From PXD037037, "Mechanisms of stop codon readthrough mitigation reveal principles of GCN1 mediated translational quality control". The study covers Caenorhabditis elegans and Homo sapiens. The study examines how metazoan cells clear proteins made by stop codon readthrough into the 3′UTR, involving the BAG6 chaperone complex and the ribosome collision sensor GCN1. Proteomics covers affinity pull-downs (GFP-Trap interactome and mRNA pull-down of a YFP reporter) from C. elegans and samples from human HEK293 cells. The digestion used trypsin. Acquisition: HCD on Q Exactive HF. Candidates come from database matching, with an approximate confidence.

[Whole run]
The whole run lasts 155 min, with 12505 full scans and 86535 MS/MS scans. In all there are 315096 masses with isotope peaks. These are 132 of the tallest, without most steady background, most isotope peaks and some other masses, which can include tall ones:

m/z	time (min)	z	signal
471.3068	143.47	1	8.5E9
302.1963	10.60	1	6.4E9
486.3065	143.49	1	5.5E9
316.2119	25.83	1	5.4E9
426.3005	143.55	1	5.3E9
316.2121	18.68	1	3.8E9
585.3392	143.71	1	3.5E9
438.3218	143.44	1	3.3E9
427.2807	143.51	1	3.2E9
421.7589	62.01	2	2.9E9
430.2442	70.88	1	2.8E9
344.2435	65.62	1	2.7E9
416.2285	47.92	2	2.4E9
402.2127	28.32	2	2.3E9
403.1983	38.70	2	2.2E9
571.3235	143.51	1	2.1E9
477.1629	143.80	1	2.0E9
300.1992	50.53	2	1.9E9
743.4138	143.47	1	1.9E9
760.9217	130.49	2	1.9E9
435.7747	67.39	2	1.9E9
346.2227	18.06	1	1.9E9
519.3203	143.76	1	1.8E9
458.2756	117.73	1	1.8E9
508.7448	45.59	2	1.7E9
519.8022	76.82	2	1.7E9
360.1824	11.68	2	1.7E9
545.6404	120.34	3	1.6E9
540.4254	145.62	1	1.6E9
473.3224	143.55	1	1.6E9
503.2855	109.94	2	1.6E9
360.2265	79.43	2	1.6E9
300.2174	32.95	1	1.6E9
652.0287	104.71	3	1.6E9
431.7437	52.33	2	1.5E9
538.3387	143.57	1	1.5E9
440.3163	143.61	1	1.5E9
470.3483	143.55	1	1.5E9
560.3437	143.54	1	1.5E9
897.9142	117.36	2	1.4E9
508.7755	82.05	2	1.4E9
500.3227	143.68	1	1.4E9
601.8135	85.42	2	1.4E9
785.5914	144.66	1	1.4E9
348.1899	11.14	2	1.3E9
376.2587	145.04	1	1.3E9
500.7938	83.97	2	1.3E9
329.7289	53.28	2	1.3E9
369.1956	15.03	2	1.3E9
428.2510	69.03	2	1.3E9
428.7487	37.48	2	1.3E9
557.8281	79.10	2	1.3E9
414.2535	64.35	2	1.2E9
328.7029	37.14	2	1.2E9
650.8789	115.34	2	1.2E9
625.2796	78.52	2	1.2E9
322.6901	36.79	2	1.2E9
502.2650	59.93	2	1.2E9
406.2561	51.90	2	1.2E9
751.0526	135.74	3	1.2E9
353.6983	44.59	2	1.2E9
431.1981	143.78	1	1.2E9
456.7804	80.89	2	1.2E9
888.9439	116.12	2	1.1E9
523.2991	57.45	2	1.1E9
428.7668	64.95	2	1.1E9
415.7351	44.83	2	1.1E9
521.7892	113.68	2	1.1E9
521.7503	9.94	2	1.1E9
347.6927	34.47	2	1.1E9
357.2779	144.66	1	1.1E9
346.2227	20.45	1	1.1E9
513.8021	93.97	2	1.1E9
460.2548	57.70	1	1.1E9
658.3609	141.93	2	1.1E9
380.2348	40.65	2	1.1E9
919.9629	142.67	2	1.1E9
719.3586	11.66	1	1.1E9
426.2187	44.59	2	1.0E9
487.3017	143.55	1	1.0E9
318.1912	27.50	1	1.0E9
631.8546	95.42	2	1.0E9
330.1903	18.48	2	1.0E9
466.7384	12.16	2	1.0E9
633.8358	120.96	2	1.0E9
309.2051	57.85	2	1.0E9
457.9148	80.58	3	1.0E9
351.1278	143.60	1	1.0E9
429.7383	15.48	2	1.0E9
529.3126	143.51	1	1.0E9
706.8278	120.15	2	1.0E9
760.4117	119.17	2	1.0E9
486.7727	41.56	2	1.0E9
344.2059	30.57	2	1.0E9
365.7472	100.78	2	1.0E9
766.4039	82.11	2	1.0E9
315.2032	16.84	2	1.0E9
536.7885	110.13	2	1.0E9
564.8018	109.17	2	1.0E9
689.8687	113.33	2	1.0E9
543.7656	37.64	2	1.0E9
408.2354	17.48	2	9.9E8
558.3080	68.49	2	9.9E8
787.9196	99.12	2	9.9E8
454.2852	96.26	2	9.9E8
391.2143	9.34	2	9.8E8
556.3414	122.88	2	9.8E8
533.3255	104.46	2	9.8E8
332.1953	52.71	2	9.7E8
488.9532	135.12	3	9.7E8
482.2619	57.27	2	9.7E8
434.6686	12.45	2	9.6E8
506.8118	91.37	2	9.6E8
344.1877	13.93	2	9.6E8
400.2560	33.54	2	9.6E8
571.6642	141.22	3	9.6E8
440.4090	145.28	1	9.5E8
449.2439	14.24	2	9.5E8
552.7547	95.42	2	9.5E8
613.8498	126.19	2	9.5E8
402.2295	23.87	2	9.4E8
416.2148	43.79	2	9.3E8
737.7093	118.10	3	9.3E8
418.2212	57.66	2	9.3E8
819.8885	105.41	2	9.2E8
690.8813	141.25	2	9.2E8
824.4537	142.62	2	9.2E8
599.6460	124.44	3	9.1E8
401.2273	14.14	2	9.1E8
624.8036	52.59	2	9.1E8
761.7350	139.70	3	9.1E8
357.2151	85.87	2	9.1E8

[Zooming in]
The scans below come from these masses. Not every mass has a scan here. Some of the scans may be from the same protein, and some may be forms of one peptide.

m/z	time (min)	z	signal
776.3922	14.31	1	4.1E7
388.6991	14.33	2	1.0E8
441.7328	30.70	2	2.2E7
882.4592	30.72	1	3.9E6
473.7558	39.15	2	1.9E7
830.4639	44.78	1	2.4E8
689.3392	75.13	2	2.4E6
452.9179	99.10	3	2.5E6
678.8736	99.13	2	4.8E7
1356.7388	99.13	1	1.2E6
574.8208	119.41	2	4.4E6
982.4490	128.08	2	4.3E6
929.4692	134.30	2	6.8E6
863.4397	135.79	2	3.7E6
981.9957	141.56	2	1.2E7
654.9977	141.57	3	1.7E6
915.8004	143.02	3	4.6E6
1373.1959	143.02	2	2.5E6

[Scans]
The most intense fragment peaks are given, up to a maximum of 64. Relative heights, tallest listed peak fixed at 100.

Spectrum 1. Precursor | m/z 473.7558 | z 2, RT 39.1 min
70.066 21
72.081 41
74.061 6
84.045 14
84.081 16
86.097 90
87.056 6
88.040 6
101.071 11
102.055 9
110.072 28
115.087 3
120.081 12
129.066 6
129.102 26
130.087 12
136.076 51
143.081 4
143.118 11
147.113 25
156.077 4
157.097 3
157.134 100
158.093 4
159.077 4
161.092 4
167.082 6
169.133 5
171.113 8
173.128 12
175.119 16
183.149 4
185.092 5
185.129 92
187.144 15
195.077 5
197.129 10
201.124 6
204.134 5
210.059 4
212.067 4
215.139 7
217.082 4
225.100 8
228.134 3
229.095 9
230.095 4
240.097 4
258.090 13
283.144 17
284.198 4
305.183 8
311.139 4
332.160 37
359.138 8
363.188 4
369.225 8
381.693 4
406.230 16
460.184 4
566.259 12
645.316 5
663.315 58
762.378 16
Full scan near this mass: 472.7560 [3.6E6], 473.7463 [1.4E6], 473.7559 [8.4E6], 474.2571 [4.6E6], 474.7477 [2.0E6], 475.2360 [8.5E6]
Fragment annotation: imm. P at 70.066 | imm. V at 72.081 | imm. T at 74.061 | imm. K-NH3 at 84.081 | imm. L/I at 86.097 | y1-H2O at 129.102 | y1-NH3 at 130.087 | y1 at 147.113 | a2 at 157.134 | internal TG at 159.077 | internal VP-CO at 169.133 | b2 at 185.129 | internal VP at 197.129 | y2 at 204.134 | internal PC(+57.02)-CO at 230.095 | internal PC(+57.02) at 258.090 | b3 at 284.198 | y3 at 305.183 | y6²⁺ at 332.160 | internal PC(+57.02)T at 359.138 | y7²⁺ at 381.693 | y4 at 406.230 | internal PC(+57.02)TT at 460.184 | y5 at 566.259 | y6 at 663.315 | y7 at 762.378
Top candidate: AIVPC(+57.02)TTGK (confidence 0.99)

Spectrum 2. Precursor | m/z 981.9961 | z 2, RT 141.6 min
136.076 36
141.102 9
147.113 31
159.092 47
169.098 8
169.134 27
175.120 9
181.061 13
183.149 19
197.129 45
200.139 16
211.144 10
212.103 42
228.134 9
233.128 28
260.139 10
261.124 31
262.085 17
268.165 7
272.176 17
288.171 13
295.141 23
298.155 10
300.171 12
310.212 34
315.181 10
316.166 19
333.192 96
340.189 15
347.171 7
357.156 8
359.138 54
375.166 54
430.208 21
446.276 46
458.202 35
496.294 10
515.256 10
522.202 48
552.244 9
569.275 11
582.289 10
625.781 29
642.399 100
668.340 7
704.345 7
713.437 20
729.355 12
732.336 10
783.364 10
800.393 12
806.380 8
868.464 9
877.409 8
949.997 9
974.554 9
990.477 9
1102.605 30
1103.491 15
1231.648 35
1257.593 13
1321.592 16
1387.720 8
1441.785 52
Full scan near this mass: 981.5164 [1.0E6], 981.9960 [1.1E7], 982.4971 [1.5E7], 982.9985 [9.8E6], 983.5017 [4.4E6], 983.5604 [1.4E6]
Fragment annotation: imm. Y at 136.076 | internal AP-CO at 141.102 | y1 at 147.113 | imm. W at 159.092 | internal AP at 169.098 | internal PV-CO at 169.134 | internal PI-CO at 183.149 | internal PV at 197.129 | internal PI at 211.144 | internal PN at 212.103 | a2 at 233.128 | b2 at 261.124 | internal NM(+15.99) at 262.085 | internal APV at 268.165 | internal LW-CO at 272.176 | internal LW at 300.171 | internal PVL at 310.212 | y2-H2O at 315.181 | y2-NH3 at 316.166 | y2 at 333.192 | internal PIE at 340.189 | a3 at 347.171 | b3-H2O at 357.156 | internal PNM(+15.99) at 359.138 | b3 at 375.166 | internal NFAP at 430.208 | y3 at 446.276 | b4-CH4SO at 458.202 | internal PVLW at 496.294 | b4 at 522.202 | internal PNM(+15.99)PI at 569.275 | internal PIEGAN at 582.289 | y5 at 642.399 | b6-CH4SO at 668.340 | a6 at 704.345 | y6 at 713.437 | b6 at 732.336 | p-CH4SO²⁺ at 949.997 | y8 at 974.554 | y10 at 1102.605 | b10 at 1103.491 | y11 at 1231.648 | b12-CH4SO at 1257.593 | b12 at 1321.592 | y13 at 1441.785
Top candidate: YPNM(+15.99)PIEGANFAPVLWK (confidence 0.99)

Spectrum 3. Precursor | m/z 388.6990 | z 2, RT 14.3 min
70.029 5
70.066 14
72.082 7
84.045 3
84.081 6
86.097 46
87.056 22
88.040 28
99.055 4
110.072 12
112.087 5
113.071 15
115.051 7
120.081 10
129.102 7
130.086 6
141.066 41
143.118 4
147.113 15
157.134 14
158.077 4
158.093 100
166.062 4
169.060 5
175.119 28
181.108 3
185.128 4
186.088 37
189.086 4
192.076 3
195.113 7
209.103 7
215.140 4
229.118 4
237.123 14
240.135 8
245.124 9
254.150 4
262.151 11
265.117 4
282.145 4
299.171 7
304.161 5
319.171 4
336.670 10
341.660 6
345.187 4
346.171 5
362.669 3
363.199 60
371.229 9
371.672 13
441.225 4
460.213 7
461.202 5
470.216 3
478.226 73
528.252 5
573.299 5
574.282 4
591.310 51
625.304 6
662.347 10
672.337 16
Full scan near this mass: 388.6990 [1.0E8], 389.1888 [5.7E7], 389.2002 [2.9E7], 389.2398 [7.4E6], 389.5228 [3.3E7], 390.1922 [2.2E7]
Fragment annotation: imm. L/I at 86.097 | a1 at 87.056 | imm. D at 88.040 | imm. R-NH3 at 112.087 | internal AL-CO at 157.134 | a2 at 158.093 | b2-NH3 at 169.060 | y1 at 175.119 | internal AL at 185.128 | b2 at 186.088 | internal TS at 189.086 | internal LD at 229.118 | y2-NH3 at 245.124 | y2 at 262.151 | b3-NH3 at 282.145 | b3 at 299.171 | y3-H2O at 345.187 | y3-NH3 at 346.171 | y3 at 363.199 | y4-H2O at 460.213 | y4-NH3 at 461.202 | y4 at 478.226 | y5-H2O at 573.299 | y5-NH3 at 574.282 | y5 at 591.310 | y6 at 662.347
Top candidate: NALDTSR (confidence 0.99)

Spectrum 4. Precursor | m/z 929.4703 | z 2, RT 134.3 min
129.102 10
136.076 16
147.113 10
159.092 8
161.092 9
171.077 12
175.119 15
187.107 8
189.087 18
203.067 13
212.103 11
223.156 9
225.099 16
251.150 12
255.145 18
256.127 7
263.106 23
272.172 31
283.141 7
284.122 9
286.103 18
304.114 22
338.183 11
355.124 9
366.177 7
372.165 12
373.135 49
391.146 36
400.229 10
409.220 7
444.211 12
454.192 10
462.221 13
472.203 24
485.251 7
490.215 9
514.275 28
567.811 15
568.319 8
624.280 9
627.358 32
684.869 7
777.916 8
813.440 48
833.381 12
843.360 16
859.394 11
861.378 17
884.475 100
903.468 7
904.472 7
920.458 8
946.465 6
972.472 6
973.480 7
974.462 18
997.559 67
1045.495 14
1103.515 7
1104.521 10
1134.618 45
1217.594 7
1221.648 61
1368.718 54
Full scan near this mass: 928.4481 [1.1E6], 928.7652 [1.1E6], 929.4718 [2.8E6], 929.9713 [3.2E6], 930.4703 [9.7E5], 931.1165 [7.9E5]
Fragment annotation: -
Top candidate: none found

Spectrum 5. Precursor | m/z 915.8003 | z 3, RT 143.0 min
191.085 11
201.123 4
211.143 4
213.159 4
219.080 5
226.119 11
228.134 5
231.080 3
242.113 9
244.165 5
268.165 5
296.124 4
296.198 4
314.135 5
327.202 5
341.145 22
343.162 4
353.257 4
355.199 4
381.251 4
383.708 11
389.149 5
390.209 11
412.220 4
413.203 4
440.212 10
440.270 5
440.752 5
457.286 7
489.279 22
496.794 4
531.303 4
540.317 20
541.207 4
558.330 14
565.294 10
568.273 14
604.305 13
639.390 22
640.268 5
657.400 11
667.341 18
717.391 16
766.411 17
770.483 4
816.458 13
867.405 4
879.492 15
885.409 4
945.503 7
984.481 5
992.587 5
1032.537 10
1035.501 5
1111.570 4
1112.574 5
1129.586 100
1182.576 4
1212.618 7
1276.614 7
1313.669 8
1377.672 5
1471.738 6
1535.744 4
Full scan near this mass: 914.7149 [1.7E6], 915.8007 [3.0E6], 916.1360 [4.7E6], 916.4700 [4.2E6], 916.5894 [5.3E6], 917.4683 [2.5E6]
Fragment annotation: a2 at 191.085 | internal LS at 201.123 | internal VL at 213.159 | b2 at 219.080 | internal PQ at 226.119 | internal VQ at 228.134 | internal PSE-H2O at 296.124 | internal PSE at 314.135 | internal VQV at 327.202 | internal PQD at 341.145 | internal QDV at 343.162 | y3 at 390.209 | internal PSEV at 413.203 | internal PQDV at 440.212 | y4 at 489.279 | b5-H2O at 541.207 | y10²⁺ at 565.294 | internal PQDVQ at 568.273 | y5 at 604.305 | b6-H2O at 640.268 | internal PQDVQV at 667.341 | y6 at 717.391 | y7 at 816.458 | b8-H2O at 867.405 | b8 at 885.409 | y8 at 945.503 | b9 at 984.481 | y9 at 1032.537 | y10-H2O at 1111.570 | y10-H2O M+1 at 1112.574 | y10 at 1129.586 | y11-CH4SO at 1212.618 | y11 at 1276.614 | y12-CH4SO at 1313.669 | y12 at 1377.672 | y14-CH4SO at 1471.738 | y14 at 1535.744
Top candidate: SMPQDVQVVLLSATM(+15.99)PSEVLDVTNR (confidence 0.99)

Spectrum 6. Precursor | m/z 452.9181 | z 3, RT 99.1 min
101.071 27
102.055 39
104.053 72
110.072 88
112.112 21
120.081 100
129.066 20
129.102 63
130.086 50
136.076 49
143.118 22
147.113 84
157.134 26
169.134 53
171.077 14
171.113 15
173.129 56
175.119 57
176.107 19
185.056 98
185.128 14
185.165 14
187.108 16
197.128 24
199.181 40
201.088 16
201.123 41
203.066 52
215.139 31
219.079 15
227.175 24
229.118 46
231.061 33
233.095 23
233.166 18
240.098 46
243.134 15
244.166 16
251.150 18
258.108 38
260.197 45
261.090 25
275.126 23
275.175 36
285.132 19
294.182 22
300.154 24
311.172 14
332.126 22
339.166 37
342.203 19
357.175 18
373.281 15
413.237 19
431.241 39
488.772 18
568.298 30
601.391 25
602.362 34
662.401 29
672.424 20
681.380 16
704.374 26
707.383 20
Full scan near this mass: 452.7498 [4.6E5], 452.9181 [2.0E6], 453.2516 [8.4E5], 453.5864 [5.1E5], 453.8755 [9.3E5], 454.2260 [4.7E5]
Fragment annotation: imm. Q at 101.071 | a1 at 102.055 | y1-H2O at 129.102 | y1-NH3 at 130.086 | y1 at 147.113 | b2-H2O at 240.098 | b2 at 258.108 | y2 at 260.197 | b3-H2O at 339.166 | b3 at 357.175 | y3 at 373.281 | y5 at 601.391 | y6 at 672.424
Top candidate: EQVEQAADIIIK (confidence 0.99)

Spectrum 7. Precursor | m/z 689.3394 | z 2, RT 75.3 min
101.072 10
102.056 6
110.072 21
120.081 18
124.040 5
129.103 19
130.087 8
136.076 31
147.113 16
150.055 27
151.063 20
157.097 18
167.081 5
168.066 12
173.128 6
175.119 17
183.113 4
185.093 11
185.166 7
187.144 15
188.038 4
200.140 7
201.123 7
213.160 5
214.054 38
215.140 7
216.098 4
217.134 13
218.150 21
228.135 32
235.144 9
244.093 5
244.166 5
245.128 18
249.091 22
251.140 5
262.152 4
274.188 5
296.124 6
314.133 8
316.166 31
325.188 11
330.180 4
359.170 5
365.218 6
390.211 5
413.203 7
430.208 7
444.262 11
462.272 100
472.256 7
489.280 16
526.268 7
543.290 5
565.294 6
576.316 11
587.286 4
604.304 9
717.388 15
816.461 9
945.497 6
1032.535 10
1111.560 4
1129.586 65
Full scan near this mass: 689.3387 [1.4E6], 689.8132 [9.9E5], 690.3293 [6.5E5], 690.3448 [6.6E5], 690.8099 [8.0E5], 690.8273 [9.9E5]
Relative to scan 5, the neutral mass is about 1367.71 Da lighter. Shared peaks include scan 5's y4, y5, y6, y7, y8, y9, y10 and y10²⁺.
Fragment annotation: imm. E at 102.056 | y1 at 175.119 | b2-CH4SO at 185.093 | b2 at 249.091 | internal PSE-H2O at 296.124 | internal PSE at 314.133 | y3 at 390.211 | internal PSEV at 413.203 | y4-NH3 at 472.256 | y4 at 489.280 | y10²⁺ at 565.294 | y5-NH3 at 587.286 | y5 at 604.304 | y6 at 717.388 | y7 at 816.461 | y8 at 945.497 | y9 at 1032.535 | y10-H2O at 1111.560 | y10 at 1129.586
Top candidate: TM(+15.99)PSEVLDVTNR (confidence 0.99)

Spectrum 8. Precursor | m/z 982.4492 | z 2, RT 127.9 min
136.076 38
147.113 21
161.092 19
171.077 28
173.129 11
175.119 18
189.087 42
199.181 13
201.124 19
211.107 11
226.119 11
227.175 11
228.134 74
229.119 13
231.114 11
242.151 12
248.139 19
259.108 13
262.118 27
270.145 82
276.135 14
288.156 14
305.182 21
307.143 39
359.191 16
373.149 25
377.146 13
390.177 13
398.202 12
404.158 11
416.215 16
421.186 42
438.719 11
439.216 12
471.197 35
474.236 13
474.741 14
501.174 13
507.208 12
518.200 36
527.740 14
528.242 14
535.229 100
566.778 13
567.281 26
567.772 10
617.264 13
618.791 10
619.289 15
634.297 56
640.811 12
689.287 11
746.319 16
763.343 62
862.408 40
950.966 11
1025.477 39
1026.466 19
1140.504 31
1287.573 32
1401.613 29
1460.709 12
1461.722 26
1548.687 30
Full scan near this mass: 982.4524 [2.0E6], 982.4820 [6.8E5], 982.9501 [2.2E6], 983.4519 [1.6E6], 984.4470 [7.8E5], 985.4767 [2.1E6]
Fragment annotation: imm. Y at 136.076 | y1 at 147.113 | a2 at 161.092 | b2-H2O at 171.077 | internal TV-CO at 173.129 | b2 at 189.087 | internal TV at 201.124 | internal VE-H2O at 211.107 | internal VQ at 228.134 | internal VE at 229.119 | internal QF-CO at 248.139 | internal FN at 262.118 | b3-H2O at 270.145 | internal QF at 276.135 | b3 at 288.156 | y2 at 307.143 | internal NFD at 377.146 | internal QFN at 390.177 | b4-H2O at 398.202 | y3-NH3 at 404.158 | b4 at 416.215 | y3 at 421.186 | internal DYVE at 507.208 | y4-NH3 at 518.200 | y4 at 535.229 | y5-NH3 at 617.264 | y5 at 634.297 | y6-NH3 at 746.319 | y6 at 763.343 | y7 at 862.408 | y8 at 1025.477 | y9 at 1140.504 | y10 at 1287.573 | y11 at 1401.613 | y12 at 1548.687
Top candidate: STVQFNFDYVEVNNC(+57.02)K (confidence 0.99)

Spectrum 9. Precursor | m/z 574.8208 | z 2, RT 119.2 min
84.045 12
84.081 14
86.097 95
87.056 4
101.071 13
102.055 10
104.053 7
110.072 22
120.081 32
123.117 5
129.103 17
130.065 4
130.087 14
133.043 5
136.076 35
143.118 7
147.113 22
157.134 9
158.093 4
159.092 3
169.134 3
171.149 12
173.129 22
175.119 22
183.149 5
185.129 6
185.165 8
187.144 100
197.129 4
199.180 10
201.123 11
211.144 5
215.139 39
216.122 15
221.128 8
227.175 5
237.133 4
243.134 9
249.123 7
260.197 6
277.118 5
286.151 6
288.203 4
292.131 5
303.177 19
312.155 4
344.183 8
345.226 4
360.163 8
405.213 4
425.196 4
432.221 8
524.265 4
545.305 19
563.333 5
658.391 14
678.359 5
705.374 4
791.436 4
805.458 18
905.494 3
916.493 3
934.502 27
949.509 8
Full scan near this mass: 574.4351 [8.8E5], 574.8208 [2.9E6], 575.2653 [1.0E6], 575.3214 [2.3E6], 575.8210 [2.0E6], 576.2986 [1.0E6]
Fragment annotation: imm. E-H2O at 84.045 | imm. L/I at 86.097 | imm. Q at 101.071 | imm. E at 102.055 | imm. F at 120.081 | y1-NH3 at 158.093 | y1 at 175.119 | a2 at 187.144 | b2-H2O at 197.129 | internal IL-CO at 199.180 | b2 at 215.139 | internal IL at 227.175 | internal LE at 243.134 | internal EF-CO at 249.123 | internal EF at 277.118 | y2-NH3 at 286.151 | y2 at 303.177 | b3 at 344.183 | y3 at 432.221 | y4 at 545.305 | y5 at 658.391 | y6 at 805.458 | y7-H2O at 916.493 | y7 at 934.502
Top candidate: TLEFILEQR (confidence 0.99)

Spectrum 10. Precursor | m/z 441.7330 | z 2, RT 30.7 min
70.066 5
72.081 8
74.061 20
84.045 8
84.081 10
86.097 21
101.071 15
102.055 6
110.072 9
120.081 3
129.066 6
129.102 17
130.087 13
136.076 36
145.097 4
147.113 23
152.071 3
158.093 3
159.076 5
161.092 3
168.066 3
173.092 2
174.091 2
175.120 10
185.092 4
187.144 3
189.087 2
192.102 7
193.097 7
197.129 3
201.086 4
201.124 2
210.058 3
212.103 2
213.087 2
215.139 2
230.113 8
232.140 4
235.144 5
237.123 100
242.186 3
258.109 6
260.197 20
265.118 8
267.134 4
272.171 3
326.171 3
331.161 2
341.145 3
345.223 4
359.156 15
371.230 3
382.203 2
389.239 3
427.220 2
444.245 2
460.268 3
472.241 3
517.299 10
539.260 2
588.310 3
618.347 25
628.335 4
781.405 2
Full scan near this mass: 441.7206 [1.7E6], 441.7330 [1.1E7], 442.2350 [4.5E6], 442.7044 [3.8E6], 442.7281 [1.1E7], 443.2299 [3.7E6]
Fragment annotation: a1 at 74.061 | imm. E-H2O at 84.045 | imm. K-NH3 at 84.081 | imm. L/I at 86.097 | internal GA-CO at 101.071 | imm. E at 102.055 | internal GA at 129.066 | y1-H2O at 129.102 | y1-NH3 at 130.087 | imm. Y at 136.076 | y1 at 147.113 | internal TG at 159.076 | internal AE-CO at 173.092 | internal AE at 201.086 | internal TGA-H2O at 212.103 | internal TGA at 230.113 | a2 at 237.123 | y2-H2O at 242.186 | internal GAE at 258.109 | y2 at 260.197 | b2 at 265.118 | internal TGAE at 359.156 | y3-H2O at 371.230 | y7-H2O²⁺ at 382.203 | y3 at 389.239 | y5 at 517.299 | y6 at 618.347 | y7 at 781.405
Top candidate: TYTGAELK (confidence 0.99)

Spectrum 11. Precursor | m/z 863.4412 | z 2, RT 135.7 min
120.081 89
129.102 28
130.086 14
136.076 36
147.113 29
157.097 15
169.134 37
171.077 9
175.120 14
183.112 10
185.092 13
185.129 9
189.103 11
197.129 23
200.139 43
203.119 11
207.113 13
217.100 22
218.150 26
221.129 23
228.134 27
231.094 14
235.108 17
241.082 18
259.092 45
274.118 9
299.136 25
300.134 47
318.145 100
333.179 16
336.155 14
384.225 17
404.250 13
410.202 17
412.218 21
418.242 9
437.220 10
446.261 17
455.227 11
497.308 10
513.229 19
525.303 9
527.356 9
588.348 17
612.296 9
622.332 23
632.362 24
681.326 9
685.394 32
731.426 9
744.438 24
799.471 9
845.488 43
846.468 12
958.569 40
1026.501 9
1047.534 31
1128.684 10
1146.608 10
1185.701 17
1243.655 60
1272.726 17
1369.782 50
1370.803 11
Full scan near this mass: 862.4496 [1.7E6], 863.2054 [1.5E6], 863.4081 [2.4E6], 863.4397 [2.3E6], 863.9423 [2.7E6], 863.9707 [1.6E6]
Fragment annotation: imm. F at 120.081 | y1-H2O at 129.102 | y1-NH3 at 130.086 | y1 at 147.113 | y2-H2O at 200.139 | a2 at 207.113 | b2-H2O at 217.100 | y2 at 218.150 | b2 at 235.108 | b3-H2O at 318.145 | y3 at 333.179 | b3 at 336.155 | y4 at 446.261 | internal PVSND at 513.229 | internal PVSNDV at 612.296 | y12²⁺ at 622.332 | y6 at 632.362 | y7 at 731.426 | y10 at 1047.534 | y11 at 1146.608 | y12 at 1243.655
Top candidate: FSTFPVSNDVSVLDAK (confidence 0.99)
Probably mixed in: EEVPSGGILTGVGIVSGR, 2+, precursor 863.97. Ions: y1 at 175.120 | b2 at 259.092 | y4 at 418.242 | y6 at 588.348 | y8 at 744.438 | y9 at 845.488 | y10 at 958.569 | y13 at 1185.701 | y14 at 1272.726 | y15 at 1369.782

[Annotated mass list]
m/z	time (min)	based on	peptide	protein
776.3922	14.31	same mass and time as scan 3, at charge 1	NALDTSR	inf-1
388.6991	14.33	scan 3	NALDTSR	inf-1
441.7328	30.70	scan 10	TYTGAELK	mbug-1
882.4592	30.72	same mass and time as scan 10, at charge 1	TYTGAELK	mbug-1
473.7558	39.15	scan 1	AIVPC(+57.02)TTGK	inf-1
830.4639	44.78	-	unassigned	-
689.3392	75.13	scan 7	TM(+15.99)PSEVLDVTNR	inf-1
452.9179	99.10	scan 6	EQVEQAADIIIK	oatr-1
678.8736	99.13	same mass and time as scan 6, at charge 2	EQVEQAADIIIK	oatr-1
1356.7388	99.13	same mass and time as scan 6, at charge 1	EQVEQAADIIIK	oatr-1
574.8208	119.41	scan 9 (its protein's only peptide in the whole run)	TLEFILEQR	ZK1128.1 (rests on one peptide)
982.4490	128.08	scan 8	STVQFNFDYVEVNNC(+57.02)K	kola-3
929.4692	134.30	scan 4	unassigned	-
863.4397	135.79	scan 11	FSTFPVSNDVSVLDAK	kola-3
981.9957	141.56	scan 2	YPNM(+15.99)PIEGANFAPVLWK	selt-1.1
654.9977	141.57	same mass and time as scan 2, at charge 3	YPNM(+15.99)PIEGANFAPVLWK	selt-1.1
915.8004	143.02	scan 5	SMPQDVQVVLLSATM(+15.99)PSEVLDVTNR	inf-1
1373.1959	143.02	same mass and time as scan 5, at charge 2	SMPQDVQVVLLSATM(+15.99)PSEVLDVTNR	inf-1

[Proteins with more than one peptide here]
- Scans 1, 3, 5 and 7: 4 peptides of Eukaryotic initiation factor 4A (inf-1, P27639). These scans cover residues 59-67, 165-171 and 198-222 of its 402 residues.
- Scans 8 and 11: 2 peptides of EGF-like domain-containing protein (kola-3, H2KYC9). These scans cover residues 86-101 and 303-318 of its 506 residues.